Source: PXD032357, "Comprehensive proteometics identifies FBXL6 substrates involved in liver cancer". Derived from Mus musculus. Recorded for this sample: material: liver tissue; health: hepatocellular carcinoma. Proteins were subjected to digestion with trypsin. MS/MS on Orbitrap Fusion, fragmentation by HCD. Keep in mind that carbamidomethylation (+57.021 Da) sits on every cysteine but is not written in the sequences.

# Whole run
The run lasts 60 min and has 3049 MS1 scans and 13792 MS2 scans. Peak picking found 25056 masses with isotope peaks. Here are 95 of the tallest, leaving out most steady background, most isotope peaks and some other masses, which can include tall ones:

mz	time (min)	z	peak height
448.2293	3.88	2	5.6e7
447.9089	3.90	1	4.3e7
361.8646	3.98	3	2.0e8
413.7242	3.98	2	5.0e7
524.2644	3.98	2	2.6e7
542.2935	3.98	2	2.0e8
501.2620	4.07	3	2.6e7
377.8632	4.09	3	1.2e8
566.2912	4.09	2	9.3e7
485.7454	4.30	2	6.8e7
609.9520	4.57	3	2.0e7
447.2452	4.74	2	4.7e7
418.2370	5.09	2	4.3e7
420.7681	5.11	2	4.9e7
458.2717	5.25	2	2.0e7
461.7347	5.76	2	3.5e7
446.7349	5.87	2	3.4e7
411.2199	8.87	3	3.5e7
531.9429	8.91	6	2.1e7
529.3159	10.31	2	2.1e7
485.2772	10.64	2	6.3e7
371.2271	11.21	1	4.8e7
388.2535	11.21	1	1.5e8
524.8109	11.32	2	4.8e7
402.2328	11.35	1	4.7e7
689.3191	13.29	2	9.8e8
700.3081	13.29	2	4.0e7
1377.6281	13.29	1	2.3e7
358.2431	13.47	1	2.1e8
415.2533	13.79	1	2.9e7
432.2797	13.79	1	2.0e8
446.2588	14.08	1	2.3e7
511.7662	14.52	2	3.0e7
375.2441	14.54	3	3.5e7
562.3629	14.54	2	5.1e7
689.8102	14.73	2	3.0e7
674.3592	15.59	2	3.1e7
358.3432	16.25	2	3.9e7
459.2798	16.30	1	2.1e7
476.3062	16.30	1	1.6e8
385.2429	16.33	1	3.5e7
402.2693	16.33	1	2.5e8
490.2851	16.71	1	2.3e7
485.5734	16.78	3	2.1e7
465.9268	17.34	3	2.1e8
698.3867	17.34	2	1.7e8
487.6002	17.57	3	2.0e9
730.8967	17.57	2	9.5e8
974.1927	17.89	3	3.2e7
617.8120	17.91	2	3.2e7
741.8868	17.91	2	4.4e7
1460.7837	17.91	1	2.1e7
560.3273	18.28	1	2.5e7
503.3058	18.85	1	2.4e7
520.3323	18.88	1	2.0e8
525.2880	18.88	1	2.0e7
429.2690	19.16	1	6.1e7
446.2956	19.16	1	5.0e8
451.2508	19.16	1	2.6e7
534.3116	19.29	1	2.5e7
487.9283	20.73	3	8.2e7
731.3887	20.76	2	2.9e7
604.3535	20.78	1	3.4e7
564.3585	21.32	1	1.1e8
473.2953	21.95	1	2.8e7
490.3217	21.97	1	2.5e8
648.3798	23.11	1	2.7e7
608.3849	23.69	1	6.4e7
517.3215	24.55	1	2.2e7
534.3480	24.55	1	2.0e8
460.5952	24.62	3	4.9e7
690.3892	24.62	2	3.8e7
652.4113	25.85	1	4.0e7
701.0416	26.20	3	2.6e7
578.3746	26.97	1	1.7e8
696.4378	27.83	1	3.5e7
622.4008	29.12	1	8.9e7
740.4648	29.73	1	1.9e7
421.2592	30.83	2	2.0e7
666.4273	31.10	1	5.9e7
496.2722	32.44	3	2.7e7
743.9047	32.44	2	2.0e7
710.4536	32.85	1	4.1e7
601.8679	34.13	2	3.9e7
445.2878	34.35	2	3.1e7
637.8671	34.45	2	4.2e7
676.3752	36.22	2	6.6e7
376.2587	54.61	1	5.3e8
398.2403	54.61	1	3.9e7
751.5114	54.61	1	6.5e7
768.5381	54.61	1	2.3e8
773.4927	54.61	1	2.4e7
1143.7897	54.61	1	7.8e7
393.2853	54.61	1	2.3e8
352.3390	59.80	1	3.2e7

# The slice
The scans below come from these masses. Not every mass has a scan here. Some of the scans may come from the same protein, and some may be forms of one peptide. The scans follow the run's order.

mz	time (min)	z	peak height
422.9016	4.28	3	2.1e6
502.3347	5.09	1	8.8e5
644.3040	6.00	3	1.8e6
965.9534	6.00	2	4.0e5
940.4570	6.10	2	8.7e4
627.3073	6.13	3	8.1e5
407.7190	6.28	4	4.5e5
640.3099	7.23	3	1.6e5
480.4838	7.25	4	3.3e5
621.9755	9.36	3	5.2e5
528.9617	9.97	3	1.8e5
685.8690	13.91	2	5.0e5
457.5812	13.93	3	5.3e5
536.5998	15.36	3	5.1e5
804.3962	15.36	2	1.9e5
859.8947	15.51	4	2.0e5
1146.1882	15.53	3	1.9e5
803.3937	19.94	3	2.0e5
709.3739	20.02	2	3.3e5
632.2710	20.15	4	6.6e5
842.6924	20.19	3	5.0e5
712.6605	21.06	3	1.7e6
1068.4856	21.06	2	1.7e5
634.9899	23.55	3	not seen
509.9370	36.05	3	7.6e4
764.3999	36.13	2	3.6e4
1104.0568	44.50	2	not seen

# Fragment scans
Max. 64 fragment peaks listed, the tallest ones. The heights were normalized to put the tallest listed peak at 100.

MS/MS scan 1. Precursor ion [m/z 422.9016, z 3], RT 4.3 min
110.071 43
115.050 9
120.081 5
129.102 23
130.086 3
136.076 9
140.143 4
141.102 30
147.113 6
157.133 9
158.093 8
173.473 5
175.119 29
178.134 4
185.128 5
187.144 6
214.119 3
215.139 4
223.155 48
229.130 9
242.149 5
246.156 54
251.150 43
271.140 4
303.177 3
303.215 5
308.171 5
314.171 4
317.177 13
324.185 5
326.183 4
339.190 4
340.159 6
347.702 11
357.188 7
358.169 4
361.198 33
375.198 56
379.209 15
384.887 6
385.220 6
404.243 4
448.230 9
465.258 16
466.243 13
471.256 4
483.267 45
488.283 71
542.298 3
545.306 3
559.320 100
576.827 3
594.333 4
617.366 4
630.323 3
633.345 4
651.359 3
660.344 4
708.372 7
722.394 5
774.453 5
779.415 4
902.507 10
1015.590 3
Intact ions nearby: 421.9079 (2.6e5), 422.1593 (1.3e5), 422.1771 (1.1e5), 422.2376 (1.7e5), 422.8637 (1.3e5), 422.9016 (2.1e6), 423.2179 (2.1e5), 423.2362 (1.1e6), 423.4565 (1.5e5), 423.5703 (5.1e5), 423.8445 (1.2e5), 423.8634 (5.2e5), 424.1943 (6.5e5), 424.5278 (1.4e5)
Assignment: HIQSK(+114.04)AIEAR
Estimated confidence: 0.99
Other possibilities: n/a
Protein: Spectrin alpha chain, non-erythrocytic 1 (Sptan1, P16546)
Peaks accounted for: 110.07 Imm-H; 157.13 internal AI-CO; 158.09 y1-NH3; 175.12 y1; 185.13 internal AI; 223.16 a2; 229.13 y2-NH3; 242.15 internal IQ; 246.16 y2; 251.15 b2; 314.17 internal AIE; 357.19 y3-H2O; 358.17 y3-NH3; 361.20 b3-H2O; 375.20 y3; 379.21 b3; 448.23 b4-H2O; 466.24 b4; 471.26 y4-NH3; 488.28 y4; 542.30 y5-NH3; 559.32 y5; 708.37 b5; 779.42 b6

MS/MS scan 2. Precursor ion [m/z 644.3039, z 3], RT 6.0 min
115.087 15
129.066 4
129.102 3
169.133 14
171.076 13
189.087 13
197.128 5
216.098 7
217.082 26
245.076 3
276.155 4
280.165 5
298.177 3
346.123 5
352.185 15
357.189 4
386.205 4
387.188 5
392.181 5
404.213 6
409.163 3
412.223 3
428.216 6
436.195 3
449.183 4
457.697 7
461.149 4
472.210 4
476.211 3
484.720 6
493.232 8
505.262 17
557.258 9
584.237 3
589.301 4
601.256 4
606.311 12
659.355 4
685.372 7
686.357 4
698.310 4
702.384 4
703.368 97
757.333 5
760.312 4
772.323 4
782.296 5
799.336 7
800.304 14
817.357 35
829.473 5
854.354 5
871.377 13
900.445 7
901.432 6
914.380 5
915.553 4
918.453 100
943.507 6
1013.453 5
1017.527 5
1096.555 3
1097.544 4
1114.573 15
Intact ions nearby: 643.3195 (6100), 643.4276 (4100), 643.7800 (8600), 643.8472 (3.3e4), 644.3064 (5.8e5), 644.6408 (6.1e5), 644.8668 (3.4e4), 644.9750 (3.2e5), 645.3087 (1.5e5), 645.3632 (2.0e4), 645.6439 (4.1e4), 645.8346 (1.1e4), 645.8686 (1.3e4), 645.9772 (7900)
Assignment: TDEDK(+114.04)NPVTNPTTQEK
Estimated confidence: 0.99
Other possibilities: n/a
Protein: Solute carrier organic anion transporter family member 1B2 (Slco1b2, Q9JJL3)
Peaks accounted for: 129.10 y1-H2O; 169.13 internal PV-CO; 189.09 a2; 197.13 internal PV; 216.10 internal TN; 217.08 b2; 245.08 internal DE; 276.16 y2; 280.17 internal PVT-H2O; 298.18 internal PVT; 346.12 b3; 352.19 y6++; 357.19 internal K(+114.04)N; 386.21 y3-H2O; 387.19 y3-NH3; 404.21 y3; 409.16 b6++; 428.22 internal PTTQ; 449.18 b7-NH3++; 457.70 b7++; 461.15 b4; 505.26 y4; 557.26 internal PTTQE; 601.26 internal EDK(+114.04)N; 606.31 y5; 703.37 y6; 800.30 b6-NH3; 900.45 y8-H2O; 901.43 y8-NH3; 914.38 b7; 918.45 y8; 1013.45 b8; 1017.53 y9; 1096.56 y10-H2O; 1097.54 y10-NH3; 1114.57 y10

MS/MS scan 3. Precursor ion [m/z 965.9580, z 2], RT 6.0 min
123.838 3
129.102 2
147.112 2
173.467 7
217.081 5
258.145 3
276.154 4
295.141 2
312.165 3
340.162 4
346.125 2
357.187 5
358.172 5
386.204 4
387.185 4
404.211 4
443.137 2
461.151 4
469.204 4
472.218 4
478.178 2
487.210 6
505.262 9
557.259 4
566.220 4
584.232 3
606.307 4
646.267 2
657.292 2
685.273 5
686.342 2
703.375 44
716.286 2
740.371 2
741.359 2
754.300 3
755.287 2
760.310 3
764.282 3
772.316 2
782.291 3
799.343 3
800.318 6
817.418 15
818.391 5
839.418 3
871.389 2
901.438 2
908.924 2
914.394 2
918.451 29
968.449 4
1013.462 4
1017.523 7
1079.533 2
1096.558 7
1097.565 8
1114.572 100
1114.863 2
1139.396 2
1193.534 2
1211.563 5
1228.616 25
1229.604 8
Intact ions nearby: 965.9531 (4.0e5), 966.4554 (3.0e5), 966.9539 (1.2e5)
Same neutral mass as scan 2, at another charge and at about the same time. The peaks in common include scan 2's y2, y3, y4, y5, y6, y8, y9 and y10.
Assignment: TDEDK(+114.04)NPVTNPTTQEK
Estimated confidence: 0.90
Other possibilities: n/a
Protein: Solute carrier organic anion transporter family member 1B2 (Slco1b2, Q9JJL3)
Peaks accounted for: 129.10 y1-H2O; 147.11 y1; 217.08 b2; 258.15 y2-H2O; 276.15 y2; 346.13 b3; 357.19 internal K(+114.04)N; 358.17 internal DK(+114.04); 386.20 y3-H2O; 387.19 y3-NH3; 404.21 y3; 443.14 b4-H2O; 461.15 b4; 472.22 internal DK(+114.04)N; 505.26 y4; 557.26 internal PTTQE; 606.31 y5; 685.27 b5-H2O; 686.34 y6-NH3; 703.38 y6; 800.32 b6-NH3; 817.42 y7; 901.44 y8-NH3; 914.39 b7; 918.45 y8; 1013.46 b8; 1017.52 y9; 1096.56 y10-H2O; 1097.57 y10-NH3; 1114.57 y10; 1228.62 y11

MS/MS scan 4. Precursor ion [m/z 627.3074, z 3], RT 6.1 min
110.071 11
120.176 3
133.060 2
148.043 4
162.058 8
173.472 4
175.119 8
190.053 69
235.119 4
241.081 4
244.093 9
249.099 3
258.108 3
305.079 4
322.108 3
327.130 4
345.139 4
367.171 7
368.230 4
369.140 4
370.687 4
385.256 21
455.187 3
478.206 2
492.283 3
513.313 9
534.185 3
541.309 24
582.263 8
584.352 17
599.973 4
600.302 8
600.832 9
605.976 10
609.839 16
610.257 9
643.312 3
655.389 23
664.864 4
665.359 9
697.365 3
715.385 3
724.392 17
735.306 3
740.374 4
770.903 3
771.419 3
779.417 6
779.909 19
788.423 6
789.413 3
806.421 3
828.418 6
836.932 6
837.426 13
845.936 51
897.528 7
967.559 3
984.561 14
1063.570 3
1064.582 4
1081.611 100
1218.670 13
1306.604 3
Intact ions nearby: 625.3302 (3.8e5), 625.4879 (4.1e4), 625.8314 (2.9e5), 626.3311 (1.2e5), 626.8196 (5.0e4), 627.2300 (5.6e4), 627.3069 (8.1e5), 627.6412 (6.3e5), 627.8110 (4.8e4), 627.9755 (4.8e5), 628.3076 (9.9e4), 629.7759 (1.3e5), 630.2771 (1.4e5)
Assignment: (+42.01)-M(+15.99)DQTQHPSK(+114.04)AAQPLR
Estimated confidence: 0.99
Other possibilities: n/a
Protein: Solute carrier organic anion transporter family member 1B2 (Slco1b2, Q9JJL3)
Peaks accounted for: 110.07 Imm-H; 162.06 a1; 175.12 y1; 190.05 b1; 235.12 internal HP; 241.08 b2-CH4SO; 244.09 internal DQ; 305.08 b2; 327.13 internal DQT-H2O; 345.14 internal DQT; 367.17 internal TQH; 368.23 y3-NH3; 369.14 b3-CH4SO; 385.26 y3; 513.31 y4; 534.19 b4; 541.31 y9++; 584.35 y5; 600.83 y10-H2O++; 605.98 precursor-CH4SO+++; 609.84 y10++; 655.39 y6; 664.86 y11-H2O++; 665.36 y11-NH3++; 697.37 internal PSK(+114.04)AAQ; 715.39 y12-H2O++; 724.39 y12++; 735.31 b6-CH4SO; 779.42 y13-H2O++; 779.91 y13-NH3++; 788.42 y13++; 836.93 y14-H2O++; 837.43 y14-NH3++; 845.94 y14++; 897.53 y7; 984.56 y8; 1064.58 y9-NH3; 1081.61 y9; 1218.67 y10

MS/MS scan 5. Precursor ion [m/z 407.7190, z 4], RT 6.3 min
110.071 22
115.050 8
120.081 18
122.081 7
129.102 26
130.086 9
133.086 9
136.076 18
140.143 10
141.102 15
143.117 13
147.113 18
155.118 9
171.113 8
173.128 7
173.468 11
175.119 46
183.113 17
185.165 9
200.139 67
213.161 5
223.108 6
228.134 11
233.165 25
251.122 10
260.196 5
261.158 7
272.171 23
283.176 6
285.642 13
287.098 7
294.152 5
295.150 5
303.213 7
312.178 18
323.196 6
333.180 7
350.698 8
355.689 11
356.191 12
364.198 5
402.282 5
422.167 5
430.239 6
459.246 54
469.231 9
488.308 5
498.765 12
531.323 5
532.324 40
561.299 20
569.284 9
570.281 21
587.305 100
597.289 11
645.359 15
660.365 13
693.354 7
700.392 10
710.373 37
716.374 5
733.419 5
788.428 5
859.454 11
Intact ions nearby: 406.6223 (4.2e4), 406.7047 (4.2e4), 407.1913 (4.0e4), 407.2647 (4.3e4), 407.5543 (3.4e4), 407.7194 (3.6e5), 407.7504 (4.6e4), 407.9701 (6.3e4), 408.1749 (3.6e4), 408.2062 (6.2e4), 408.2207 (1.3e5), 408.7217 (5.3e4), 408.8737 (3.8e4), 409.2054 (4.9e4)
Assignment: K(+114.04)EFLHAQEEVKR
Estimated confidence: 0.99
Other possibilities: n/a
Protein: 26S proteasome regulatory subunit 6B (Psmc4, P54775)
Peaks accounted for: 110.07 Imm-H; 120.08 Imm-F; 175.12 y1; 251.12 b3-H2O++; 303.21 y2; 402.28 y3; 430.24 y7++; 498.77 y8++; 531.32 y4; 660.37 y5; 693.35 y11++; 788.43 y6; 859.45 y7

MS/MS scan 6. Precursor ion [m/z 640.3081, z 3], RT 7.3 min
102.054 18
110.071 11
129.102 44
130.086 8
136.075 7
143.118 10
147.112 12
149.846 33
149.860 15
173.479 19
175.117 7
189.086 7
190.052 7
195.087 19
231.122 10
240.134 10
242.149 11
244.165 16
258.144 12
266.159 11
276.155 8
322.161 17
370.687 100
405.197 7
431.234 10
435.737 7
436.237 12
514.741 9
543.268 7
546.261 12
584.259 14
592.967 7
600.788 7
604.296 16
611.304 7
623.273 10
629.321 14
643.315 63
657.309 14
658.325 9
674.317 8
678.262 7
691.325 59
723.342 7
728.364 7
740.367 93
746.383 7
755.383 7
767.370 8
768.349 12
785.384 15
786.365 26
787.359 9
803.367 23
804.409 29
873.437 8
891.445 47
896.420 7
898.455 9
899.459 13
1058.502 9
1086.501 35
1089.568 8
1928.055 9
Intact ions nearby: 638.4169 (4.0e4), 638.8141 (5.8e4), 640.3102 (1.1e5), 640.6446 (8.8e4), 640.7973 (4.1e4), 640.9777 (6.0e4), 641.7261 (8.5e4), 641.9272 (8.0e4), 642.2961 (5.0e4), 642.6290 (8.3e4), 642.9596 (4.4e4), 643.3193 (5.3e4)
Assignment: KHEDFEK(+114.04)SLSAQEEK
Estimated confidence: 0.98
Other possibilities: n/a
Protein: Spectrin alpha chain, non-erythrocytic 1 (Sptan1, P16546)
Peaks accounted for: 102.05 Imm-E; 110.07 Imm-H; 129.10 y1-H2O; 130.09 y1-NH3; 147.11 y1; 258.14 y2-H2O; 266.16 b2; 276.16 y2; 405.20 y3; 514.74 b7++; 604.30 y5; 657.31 b5; 658.33 b10++; 691.33 y6; 804.41 y7; 873.44 y8-H2O; 891.45 y8

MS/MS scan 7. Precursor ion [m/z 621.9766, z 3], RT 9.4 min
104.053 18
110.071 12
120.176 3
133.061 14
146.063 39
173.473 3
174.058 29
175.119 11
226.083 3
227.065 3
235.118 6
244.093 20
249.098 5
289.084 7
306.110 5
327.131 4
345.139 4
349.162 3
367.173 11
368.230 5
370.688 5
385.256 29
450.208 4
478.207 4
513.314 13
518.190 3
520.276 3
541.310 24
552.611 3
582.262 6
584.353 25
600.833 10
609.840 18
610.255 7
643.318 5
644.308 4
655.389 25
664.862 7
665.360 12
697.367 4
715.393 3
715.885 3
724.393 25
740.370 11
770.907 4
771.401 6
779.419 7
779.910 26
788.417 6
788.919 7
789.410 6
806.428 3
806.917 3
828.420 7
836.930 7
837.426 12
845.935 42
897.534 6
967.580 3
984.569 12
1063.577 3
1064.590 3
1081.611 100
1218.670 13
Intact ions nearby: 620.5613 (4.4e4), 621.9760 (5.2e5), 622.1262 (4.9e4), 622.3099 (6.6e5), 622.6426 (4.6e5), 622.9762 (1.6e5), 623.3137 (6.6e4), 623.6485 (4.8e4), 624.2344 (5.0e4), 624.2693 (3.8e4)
Relative to scan 4, this peptide measures about 15.99 Da lighter. Recurring here: scan 4's y7, y9, y9++, y10, y10++, y12++, y13++ and y14++. Shifted by that mass: that scan's b1 to 174.06, b2 to 289.08, b4 to 518.19.
Assignment: (+42.01)-MDQTQHPSK(+114.04)AAQPLR
Estimated confidence: 0.99
Other possibilities: n/a
Protein: Solute carrier organic anion transporter family member 1B2 (Slco1b2, Q9JJL3)
Peaks accounted for: 104.05 Imm-M; 110.07 Imm-H; 146.06 a1; 174.06 b1; 175.12 y1; 235.12 internal HP; 244.09 internal DQ; 289.08 b2; 327.13 internal DQT-H2O; 345.14 internal DQT; 349.16 internal TQH-H2O; 367.17 internal TQH; 368.23 y3-NH3; 385.26 y3; 450.21 internal QHPS; 513.31 y4; 518.19 b4; 541.31 y9++; 584.35 y5; 600.83 y10-H2O++; 609.84 y10++; 655.39 y6; 664.86 y11-H2O++; 665.36 y11-NH3++; 697.37 internal PSK(+114.04)AAQ; 715.39 y12-H2O++; 715.89 y12-NH3++; 724.39 y12++; 779.42 y13-H2O++; 779.91 y13-NH3++; 788.42 y13++; 788.92 y13++ isotope; 836.93 y14-H2O++; 837.43 y14-NH3++; 845.94 y14++; 897.53 y7; 1064.59 y9-NH3; 1081.61 y9; 1218.67 y10

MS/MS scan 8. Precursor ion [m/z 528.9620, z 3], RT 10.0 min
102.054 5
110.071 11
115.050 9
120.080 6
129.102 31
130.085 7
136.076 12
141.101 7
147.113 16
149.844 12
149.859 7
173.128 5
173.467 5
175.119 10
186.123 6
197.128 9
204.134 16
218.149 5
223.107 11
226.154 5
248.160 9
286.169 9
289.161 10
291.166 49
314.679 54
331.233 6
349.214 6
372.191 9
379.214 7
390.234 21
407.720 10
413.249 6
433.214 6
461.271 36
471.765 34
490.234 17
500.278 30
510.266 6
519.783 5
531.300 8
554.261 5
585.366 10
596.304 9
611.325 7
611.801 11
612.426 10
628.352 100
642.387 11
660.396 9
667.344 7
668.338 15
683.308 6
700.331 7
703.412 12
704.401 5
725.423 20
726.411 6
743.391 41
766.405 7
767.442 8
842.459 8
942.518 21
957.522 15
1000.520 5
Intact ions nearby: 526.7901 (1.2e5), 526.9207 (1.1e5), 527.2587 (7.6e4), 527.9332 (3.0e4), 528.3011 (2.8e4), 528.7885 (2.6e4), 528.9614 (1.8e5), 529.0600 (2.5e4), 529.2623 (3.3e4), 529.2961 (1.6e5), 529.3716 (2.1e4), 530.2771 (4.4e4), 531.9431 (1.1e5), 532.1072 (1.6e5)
Assignment: KLTELGTVDPK(+114.04)NR
Estimated confidence: 0.99
Other possibilities: n/a
Protein: Ras GTPase-activating-like protein IQGAP1 (Iqgap1, Q9JKF1)
Peaks accounted for: 102.05 Imm-E; 175.12 y1; 289.16 y2; 314.68 y4++; 372.19 y5++; 531.30 y3; 585.37 b5; 611.33 y4-NH3; 628.35 y4; 642.39 b6; 725.42 b7-H2O; 726.41 b7-NH3; 743.39 y5; 842.46 y6; 957.52 b9; 1000.52 y8

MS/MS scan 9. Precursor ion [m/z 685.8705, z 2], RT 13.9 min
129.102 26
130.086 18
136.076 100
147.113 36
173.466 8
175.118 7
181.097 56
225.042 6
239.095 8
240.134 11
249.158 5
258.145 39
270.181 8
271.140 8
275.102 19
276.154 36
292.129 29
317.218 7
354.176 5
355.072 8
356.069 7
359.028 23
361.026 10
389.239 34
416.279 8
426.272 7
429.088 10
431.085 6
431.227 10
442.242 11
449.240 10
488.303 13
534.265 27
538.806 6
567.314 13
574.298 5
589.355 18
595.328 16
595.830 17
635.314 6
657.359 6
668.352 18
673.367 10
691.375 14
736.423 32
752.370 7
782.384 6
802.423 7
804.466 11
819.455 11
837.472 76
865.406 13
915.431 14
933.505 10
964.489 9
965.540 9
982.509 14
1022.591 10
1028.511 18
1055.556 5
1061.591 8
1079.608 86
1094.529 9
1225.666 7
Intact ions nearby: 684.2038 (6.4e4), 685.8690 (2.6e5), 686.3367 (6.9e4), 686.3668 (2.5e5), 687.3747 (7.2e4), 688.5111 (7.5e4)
Assignment: YQK(+114.04)TFTVIEK
Estimated confidence: 0.99
Other possibilities: n/a
Protein: Delta(3,5)-Delta(2,4)-dienoyl-CoA isomerase, mitochondrial (Ech1, O35459)
Peaks accounted for: 129.10 y1-H2O; 130.09 y1-NH3; 136.08 Imm-Y; 147.11 y1; 258.15 y2-H2O; 275.10 b2-NH3; 276.15 y2; 292.13 b2; 389.24 y3; 449.24 internal TFTV; 488.30 y4; 534.27 b3; 589.36 y5; 595.33 y9-H2O++; 595.83 y9-NH3++; 635.31 b4; 736.42 y6; 782.38 b5; 819.46 y7-H2O; 837.47 y7; 964.49 b7-H2O; 1061.59 y8-H2O; 1079.61 y8

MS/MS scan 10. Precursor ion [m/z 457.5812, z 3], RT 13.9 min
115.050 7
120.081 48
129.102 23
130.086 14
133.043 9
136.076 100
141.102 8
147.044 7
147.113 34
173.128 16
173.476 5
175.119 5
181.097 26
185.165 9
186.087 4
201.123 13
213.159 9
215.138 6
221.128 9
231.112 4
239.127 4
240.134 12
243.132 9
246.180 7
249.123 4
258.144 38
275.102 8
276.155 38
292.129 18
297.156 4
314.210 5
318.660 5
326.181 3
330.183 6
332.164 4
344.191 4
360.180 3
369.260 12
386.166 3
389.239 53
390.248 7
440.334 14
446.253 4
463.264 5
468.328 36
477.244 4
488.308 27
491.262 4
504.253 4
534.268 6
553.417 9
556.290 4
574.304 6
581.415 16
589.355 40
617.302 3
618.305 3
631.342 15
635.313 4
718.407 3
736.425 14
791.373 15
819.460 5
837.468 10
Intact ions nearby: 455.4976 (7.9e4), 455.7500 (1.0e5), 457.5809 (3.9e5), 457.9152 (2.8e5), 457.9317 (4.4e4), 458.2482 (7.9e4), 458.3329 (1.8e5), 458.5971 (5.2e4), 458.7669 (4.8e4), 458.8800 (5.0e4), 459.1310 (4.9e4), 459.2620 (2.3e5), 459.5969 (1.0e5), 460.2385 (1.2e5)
Same neutral mass as scan 9, in a different charge state and at about the same time. Shared peaks include scan 9's b4, y1, y2, y3, y4, y5, y6 and y7.
Assignment: YQK(+114.04)TFTVIEK
Estimated confidence: 0.99
Other possibilities: n/a
Protein: Delta(3,5)-Delta(2,4)-dienoyl-CoA isomerase, mitochondrial (Ech1, O35459)
Peaks accounted for: 120.08 Imm-F; 129.10 y1-H2O; 130.09 y1-NH3; 136.08 Imm-Y; 147.11 y1; 173.13 internal TV-CO; 185.17 internal VI-CO; 201.12 internal TV; 213.16 internal VI; 215.14 internal IE-CO; 221.13 internal TF-CO; 231.11 internal TF-H2O; 243.13 internal IE; 249.12 internal TF; 258.14 y2-H2O; 275.10 b2-NH3; 276.16 y2; 292.13 b2; 326.18 internal K(+114.04)T-H2O; 344.19 internal K(+114.04)T; 389.24 y3; 488.31 y4; 491.26 internal K(+114.04)TF; 534.27 b3; 589.36 y5; 617.30 b4-H2O; 635.31 b4; 718.41 y6-H2O; 736.43 y6; 819.46 y7-H2O; 837.47 y7

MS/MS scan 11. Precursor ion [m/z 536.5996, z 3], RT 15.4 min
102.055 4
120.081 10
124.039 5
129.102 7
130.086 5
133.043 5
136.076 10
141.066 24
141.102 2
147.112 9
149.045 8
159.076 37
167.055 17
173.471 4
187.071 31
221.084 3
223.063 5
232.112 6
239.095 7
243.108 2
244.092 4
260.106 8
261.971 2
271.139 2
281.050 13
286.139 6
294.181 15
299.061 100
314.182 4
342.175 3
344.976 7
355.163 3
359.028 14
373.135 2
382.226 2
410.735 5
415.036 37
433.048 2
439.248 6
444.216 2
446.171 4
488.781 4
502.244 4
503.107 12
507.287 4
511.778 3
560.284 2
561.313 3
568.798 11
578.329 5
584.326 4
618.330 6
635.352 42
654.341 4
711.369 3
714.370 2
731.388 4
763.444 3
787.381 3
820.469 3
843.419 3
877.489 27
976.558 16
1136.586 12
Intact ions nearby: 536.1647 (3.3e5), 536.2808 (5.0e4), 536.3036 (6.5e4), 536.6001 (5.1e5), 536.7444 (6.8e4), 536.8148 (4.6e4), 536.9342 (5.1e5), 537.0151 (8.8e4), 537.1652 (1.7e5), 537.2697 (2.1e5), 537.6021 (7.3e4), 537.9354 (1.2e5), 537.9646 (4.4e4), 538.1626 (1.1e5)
Assignment: GEGEVCVK(+114.04)GANVFK
Estimated confidence: 0.99
Other possibilities: n/a
Protein: Long-chain-fatty-acid--CoA ligase 1 (Acsl1, P41216)
Peaks accounted for: 102.06 Imm-E; 120.08 Imm-F; 129.10 y1-H2O; 130.09 y1-NH3; 133.04 Imm-C(cam); 147.11 y1; 159.08 a2; 187.07 b2; 232.11 internal VC-CO; 243.11 internal GAN; 244.09 b3; 260.11 internal VC; 286.14 internal GEV; 294.18 y2; 342.18 internal GANV; 373.14 b4; 439.25 y7++; 446.17 internal GEVC; 488.78 y8++; 502.24 internal CVK(+114.04); 507.29 y4; 560.28 y9-NH3++; 568.80 y9++; 578.33 y5; 618.33 y10++; 635.35 y6; 711.37 y12++; 877.49 y7; 976.56 y8; 1136.59 y9

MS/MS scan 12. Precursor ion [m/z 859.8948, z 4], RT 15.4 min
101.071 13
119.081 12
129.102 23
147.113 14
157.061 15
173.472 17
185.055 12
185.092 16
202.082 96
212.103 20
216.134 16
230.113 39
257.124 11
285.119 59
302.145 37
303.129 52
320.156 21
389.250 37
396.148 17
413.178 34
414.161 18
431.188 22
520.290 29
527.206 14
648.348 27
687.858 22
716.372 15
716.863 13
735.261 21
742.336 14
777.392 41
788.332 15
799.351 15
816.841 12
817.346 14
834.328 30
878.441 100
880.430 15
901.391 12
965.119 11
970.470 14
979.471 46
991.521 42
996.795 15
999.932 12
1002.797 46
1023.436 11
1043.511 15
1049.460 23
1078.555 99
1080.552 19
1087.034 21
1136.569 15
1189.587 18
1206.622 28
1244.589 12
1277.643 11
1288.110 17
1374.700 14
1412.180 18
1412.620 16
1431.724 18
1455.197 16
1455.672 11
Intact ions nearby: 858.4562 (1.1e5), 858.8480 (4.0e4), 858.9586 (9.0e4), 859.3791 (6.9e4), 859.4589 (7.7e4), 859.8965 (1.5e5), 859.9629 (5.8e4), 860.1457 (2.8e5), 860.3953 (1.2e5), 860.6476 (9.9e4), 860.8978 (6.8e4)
Assignment: SNTQPSSCSSEVSKPDGAGEGPAQSLTEQMK(+114.04)K
Estimated confidence: 0.99
Other possibilities: n/a
Protein: Sequestosome-1 (Sqstm1, Q64337)
Peaks accounted for: 101.07 Imm-Q; 129.10 y1-H2O; 147.11 y1; 185.06 b2-NH3; 185.09 internal PS; 202.08 b2; 212.10 internal TQ-H2O; 216.13 internal SK; 230.11 internal TQ; 285.12 b3-H2O; 303.13 b3; 389.25 y2; 413.18 b4-H2O; 414.16 b4-NH3; 431.19 b4; 520.29 y3; 527.21 internal PDGAGE; 648.35 y4; 687.86 y11++; 716.37 y12++; 777.39 y5; 878.44 y6; 901.39 b18-H2O++; 970.47 y18-H2O++; 979.47 y18++; 991.52 y7; 1002.80 y28+++; 1043.51 y19++; 1078.56 y8; 1087.03 y20++; 1136.57 y21++; 1189.59 y9-NH3; 1206.62 y9; 1244.59 y23++; 1277.64 y10; 1288.11 y24++; 1374.70 y11; 1431.72 y12

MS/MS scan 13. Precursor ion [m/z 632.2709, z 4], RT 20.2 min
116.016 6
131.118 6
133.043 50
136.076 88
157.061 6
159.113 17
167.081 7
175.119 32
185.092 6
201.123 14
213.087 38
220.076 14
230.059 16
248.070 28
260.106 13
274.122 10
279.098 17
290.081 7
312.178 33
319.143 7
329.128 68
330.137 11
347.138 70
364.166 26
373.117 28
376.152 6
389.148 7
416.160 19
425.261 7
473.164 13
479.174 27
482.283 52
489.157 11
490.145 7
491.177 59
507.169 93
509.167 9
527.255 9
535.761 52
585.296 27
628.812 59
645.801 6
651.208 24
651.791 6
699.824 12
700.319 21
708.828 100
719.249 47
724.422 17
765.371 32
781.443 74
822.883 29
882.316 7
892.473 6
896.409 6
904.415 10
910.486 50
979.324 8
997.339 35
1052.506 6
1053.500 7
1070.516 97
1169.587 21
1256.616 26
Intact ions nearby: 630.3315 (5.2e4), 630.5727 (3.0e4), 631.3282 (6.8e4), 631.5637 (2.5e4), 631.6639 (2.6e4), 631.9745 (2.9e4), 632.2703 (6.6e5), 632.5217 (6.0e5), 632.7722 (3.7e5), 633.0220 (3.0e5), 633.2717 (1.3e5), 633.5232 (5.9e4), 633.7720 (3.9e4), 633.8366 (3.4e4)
Assignment: CSVCPDYDLCSVCEGK(+114.04)GLHR
Estimated confidence: 0.99
Other possibilities: n/a
Protein: Sequestosome-1 (Sqstm1, Q64337)
Peaks accounted for: 133.04 a1; 136.08 Imm-Y; 175.12 y1; 185.09 internal PD-CO; 213.09 internal PD; 220.08 a2; 230.06 b2-H2O; 248.07 b2; 260.11 internal VC; 274.12 internal LC; 279.10 internal DY; 290.08 internal CE; 312.18 y2; 319.14 a3; 329.13 b3-H2O; 347.14 b3; 373.12 internal CPD; 376.15 internal PDY; 389.15 internal DLC; 425.26 y3; 479.17 a4; 482.28 y4; 489.16 b4-H2O; 491.18 internal PDYD; 507.17 b4; 535.76 y8++; 585.30 y9++; 628.81 y10++; 699.82 y11-H2O++; 700.32 y11-NH3++; 708.83 y11++; 719.25 b6; 724.42 y5; 765.37 y12++; 781.44 y6; 822.88 y13++; 882.32 b7; 892.47 y7-H2O; 904.42 y14++; 910.49 y7; 979.32 b8-H2O; 997.34 b8; 1052.51 y8-H2O; 1070.52 y8; 1169.59 y9; 1256.62 y10

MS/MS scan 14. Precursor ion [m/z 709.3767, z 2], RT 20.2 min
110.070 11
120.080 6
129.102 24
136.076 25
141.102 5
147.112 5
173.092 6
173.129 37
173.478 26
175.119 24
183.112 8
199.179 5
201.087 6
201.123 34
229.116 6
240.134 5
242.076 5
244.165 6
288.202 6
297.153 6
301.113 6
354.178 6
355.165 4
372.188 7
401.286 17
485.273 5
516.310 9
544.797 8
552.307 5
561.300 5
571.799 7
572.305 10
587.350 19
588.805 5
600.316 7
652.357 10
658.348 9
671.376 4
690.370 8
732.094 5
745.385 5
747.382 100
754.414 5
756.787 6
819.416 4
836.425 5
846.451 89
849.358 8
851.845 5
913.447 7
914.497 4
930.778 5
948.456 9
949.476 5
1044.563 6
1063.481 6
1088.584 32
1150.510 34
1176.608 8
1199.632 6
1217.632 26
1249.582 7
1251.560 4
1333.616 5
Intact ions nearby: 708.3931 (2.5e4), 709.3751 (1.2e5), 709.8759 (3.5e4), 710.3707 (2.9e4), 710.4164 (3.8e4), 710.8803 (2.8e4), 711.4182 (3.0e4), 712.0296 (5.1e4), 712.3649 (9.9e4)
Assignment: SLEK(+114.04)VCADLIR
Estimated confidence: 0.99
Other possibilities: n/a
Protein: Small ribosomal subunit protein uS10 (Rps20, P60867)
Peaks accounted for: 173.13 a2; 175.12 y1; 183.11 b2-H2O; 201.12 b2; 229.12 internal DL; 288.20 y2; 354.18 internal EK(+114.04)-H2O; 372.19 internal EK(+114.04); 401.29 y3; 485.27 internal LEK(+114.04); 516.31 y4; 544.80 y8++; 572.31 b4; 587.35 y5; 600.32 y9-H2O++; 671.38 b5; 747.38 y6; 846.45 y7; 1088.58 y8; 1199.63 y9-H2O; 1217.63 y9

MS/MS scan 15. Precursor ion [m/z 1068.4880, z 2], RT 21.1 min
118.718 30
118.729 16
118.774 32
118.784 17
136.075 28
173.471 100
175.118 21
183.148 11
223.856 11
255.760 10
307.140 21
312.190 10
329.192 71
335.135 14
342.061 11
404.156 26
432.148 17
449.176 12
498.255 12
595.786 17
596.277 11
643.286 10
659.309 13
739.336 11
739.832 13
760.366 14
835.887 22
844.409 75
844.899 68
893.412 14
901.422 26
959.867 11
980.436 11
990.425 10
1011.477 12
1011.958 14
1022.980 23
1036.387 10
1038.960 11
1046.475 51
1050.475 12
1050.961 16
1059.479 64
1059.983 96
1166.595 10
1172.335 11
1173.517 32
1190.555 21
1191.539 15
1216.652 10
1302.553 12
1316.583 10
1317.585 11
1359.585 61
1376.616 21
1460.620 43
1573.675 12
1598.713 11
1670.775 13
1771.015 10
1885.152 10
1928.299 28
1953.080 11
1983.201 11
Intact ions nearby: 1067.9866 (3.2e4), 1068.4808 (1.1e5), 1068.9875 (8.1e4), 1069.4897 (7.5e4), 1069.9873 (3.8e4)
Assignment: GGGYNPLTGEGGGTCSWRPGR
Estimated confidence: 0.90
Other possibilities: n/a
Protein: Selenoprotein S (Selenos, Q9BCZ4)
Peaks accounted for: 136.08 Imm-Y; 175.12 y1; 307.14 a4; 312.19 internal PLT; 329.19 y3; 335.14 b4; 432.15 b5-NH3; 449.18 b5; 498.26 internal PLTGE; 595.79 y11++; 659.31 b7; 739.34 y14++; 739.83 y14++ isotope; 760.37 b8; 835.89 y16-NH3++; 844.41 y16++; 901.42 y17++; 1011.48 y19++; 1059.48 precursor-H2O++; 1059.98 precursor-NH3++; 1173.52 y11-NH3; 1190.56 y11; 1302.55 y12-NH3; 1359.59 y13-NH3; 1376.62 y13; 1460.62 y14-NH3; 1670.78 y16-NH3

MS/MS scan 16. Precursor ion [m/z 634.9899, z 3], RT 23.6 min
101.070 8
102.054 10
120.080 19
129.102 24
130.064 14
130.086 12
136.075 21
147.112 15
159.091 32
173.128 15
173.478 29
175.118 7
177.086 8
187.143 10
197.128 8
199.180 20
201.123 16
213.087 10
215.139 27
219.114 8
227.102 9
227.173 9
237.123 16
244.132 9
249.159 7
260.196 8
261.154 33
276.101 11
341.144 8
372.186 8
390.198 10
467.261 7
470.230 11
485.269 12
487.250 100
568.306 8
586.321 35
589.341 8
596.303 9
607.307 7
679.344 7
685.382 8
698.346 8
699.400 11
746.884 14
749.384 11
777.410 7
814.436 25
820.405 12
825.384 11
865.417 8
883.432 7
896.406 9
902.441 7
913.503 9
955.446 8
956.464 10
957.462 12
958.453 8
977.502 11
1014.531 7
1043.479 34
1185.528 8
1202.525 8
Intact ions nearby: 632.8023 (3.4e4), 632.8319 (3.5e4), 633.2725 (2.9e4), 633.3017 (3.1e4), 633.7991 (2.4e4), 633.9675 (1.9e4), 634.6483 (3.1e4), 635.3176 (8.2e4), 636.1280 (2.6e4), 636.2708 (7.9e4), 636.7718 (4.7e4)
Assignment: ELK(+114.04)ETEGWDIVPENK isolated at M+2
Estimated confidence: 0.90
Other possibilities: n/a
Protein: Aspartyl aminopeptidase (Dnpep, Q9Z2W0)
Peaks accounted for: 102.05 a1; 129.10 y1-H2O; 130.09 y1-NH3; 147.11 y1; 159.09 Imm-W; 197.13 internal VP; 215.14 a2; 227.10 internal PE; 244.13 y4++; 261.15 y2; 341.14 internal PEN; 372.19 y3-H2O; 390.20 y3; 467.26 b3-H2O; 470.23 y4-NH3; 485.27 b3; 487.25 y4; 568.31 y5-H2O; 586.32 y5; 596.30 b4-H2O; 698.35 b5-NH3; 699.40 y6; 814.44 y7; 1202.53 b9

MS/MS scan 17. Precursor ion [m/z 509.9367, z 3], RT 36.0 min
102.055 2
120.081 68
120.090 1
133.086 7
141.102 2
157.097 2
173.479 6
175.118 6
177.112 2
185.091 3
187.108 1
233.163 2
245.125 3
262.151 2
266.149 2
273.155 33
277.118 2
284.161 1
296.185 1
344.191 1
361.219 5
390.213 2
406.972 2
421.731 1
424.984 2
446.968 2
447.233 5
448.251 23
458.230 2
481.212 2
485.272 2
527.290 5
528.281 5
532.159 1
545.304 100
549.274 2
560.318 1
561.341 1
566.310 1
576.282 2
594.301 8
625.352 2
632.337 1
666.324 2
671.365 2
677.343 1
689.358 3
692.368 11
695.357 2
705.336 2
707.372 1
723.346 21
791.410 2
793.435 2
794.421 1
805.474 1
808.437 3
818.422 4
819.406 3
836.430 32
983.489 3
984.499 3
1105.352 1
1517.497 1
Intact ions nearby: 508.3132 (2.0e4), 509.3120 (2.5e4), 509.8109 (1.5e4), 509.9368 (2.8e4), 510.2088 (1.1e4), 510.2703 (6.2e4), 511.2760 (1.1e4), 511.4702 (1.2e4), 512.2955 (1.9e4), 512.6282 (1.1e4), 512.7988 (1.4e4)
Assignment: K(+114.04)GFFELFPSVSR
Estimated confidence: 0.99
Other possibilities: n/a
Protein: Aspartyl aminopeptidase (Dnpep, Q9Z2W0)
Peaks accounted for: 102.06 Imm-E; 120.08 Imm-F; 157.10 internal PS-CO; 175.12 y1; 185.09 internal PS; 187.11 internal SV; 245.13 y2-NH3; 262.15 y2; 266.15 internal PSV-H2O; 273.16 y5++; 277.12 internal FE; 284.16 internal PSV; 344.19 y3-NH3; 361.22 y3; 447.23 b3; 448.25 y4; 527.29 y5-H2O; 528.28 y5-NH3; 545.30 y5; 566.31 a4; 594.30 b4; 677.34 b11++; 692.37 y6; 705.34 b5-H2O; 723.35 b5; 808.44 a6; 818.42 b6-H2O; 819.41 b6-NH3; 836.43 b6; 983.49 b7; 984.50 b7 isotope

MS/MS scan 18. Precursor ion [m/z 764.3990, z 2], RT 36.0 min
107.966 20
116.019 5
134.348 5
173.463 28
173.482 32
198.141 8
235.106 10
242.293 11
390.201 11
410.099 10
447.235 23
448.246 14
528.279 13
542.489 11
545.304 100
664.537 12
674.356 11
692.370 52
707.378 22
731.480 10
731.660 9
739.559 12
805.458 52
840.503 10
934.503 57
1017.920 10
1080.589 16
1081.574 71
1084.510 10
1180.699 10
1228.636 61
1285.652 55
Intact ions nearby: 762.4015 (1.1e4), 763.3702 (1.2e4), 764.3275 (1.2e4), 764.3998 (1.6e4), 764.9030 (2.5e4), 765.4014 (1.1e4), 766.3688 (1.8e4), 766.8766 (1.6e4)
Same neutral mass as scan 17, in a different charge state and at about the same time. Recurring here: scan 17's b3, y4, y5 and y6.
Assignment: K(+114.04)GFFELFPSVSR
Estimated confidence: 0.99
Other possibilities: n/a
Protein: Aspartyl aminopeptidase (Dnpep, Q9Z2W0)
Peaks accounted for: 390.20 internal FEL; 447.24 b3; 448.25 y4; 528.28 y5-NH3; 545.30 y5; 674.36 y6-H2O; 692.37 y6; 805.46 y7; 934.50 y8; 1081.57 y9; 1228.64 y10; 1285.65 y11

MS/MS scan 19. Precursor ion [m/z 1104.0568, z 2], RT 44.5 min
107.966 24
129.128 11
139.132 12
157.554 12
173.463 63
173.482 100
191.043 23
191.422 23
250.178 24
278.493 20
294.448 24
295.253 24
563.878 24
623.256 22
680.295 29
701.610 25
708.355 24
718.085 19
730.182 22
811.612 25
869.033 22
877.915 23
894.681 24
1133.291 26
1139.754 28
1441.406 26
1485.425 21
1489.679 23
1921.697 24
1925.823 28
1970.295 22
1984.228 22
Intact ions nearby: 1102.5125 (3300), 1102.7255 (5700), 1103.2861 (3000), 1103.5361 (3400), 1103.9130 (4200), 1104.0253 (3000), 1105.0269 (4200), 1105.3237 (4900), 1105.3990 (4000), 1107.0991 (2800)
Assignment: unassigned

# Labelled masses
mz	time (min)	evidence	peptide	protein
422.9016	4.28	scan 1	HIQSK(+114.04)AIEAR	Sptan1
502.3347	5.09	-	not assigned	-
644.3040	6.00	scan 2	TDEDK(+114.04)NPVTNPTTQEK	Slco1b2
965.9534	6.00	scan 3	TDEDK(+114.04)NPVTNPTTQEK	Slco1b2
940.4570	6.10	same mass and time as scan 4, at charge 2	(+42.01)-M(+15.99)DQTQHPSK(+114.04)AAQPLR	Slco1b2
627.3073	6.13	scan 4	(+42.01)-M(+15.99)DQTQHPSK(+114.04)AAQPLR	Slco1b2
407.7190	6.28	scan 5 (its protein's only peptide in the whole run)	K(+114.04)EFLHAQEEVKR	Psmc4 (rests on one peptide)
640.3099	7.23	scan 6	KHEDFEK(+114.04)SLSAQEEK	Sptan1
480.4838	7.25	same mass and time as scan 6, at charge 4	KHEDFEK(+114.04)SLSAQEEK	Sptan1
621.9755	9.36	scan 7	(+42.01)-MDQTQHPSK(+114.04)AAQPLR	Slco1b2
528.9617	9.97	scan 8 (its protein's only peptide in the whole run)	KLTELGTVDPK(+114.04)NR	Iqgap1 (rests on one peptide)
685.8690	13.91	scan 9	YQK(+114.04)TFTVIEK	Ech1
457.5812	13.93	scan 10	YQK(+114.04)TFTVIEK	Ech1
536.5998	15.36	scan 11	GEGEVCVK(+114.04)GANVFK	Acsl1
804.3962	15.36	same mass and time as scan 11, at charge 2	GEGEVCVK(+114.04)GANVFK	Acsl1
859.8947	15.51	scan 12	SNTQPSSCSSEVSKPDGAGEGPAQSLTEQMK(+114.04)K	Sqstm1
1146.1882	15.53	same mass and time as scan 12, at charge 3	SNTQPSSCSSEVSKPDGAGEGPAQSLTEQMK(+114.04)K	Sqstm1
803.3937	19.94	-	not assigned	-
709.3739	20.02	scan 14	SLEK(+114.04)VCADLIR	Rps20
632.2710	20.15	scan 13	CSVCPDYDLCSVCEGK(+114.04)GLHR	Sqstm1
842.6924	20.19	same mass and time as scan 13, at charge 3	CSVCPDYDLCSVCEGK(+114.04)GLHR	Sqstm1
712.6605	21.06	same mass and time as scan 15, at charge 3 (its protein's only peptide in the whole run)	GGGYNPLTGEGGGTCSWRPGR	Selenos (rests on one peptide)
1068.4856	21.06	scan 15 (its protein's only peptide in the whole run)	GGGYNPLTGEGGGTCSWRPGR	Selenos (rests on one peptide)
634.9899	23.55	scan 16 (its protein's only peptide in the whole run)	ELK(+114.04)ETEGWDIVPENK isolated at M+2	Dnpep (rests on one peptide)
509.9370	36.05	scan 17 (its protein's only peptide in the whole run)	K(+114.04)GFFELFPSVSR	Dnpep (rests on one peptide)
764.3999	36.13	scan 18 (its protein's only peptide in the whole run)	K(+114.04)GFFELFPSVSR	Dnpep (rests on one peptide)
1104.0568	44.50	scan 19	not assigned	-

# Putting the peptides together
- Scans 1 and 6: 2 peptides of Spectrin alpha chain, non-erythrocytic 1 (Sptan1, P16546). These scans cover residues 508-522 and 2048-2057 of its 2472 residues.
- Scans 2, 3, 4 and 7: 2 peptides of Solute carrier organic anion transporter family member 1B2 (Slco1b2, Q9JJL3). These scans cover residues 1-15 and 296-311 of its 689 residues.
- Scans 12 and 13: 2 peptides of Sequestosome-1 (Sqstm1, Q64337). These scans cover residues 142-161 and 284-315 of its 442 residues.
- Scans 16, 17 and 18: 2 peptides of Aspartyl aminopeptidase (Dnpep, Q9Z2W0). These scans cover residues 47-61 and 457-468 of its 473 residues.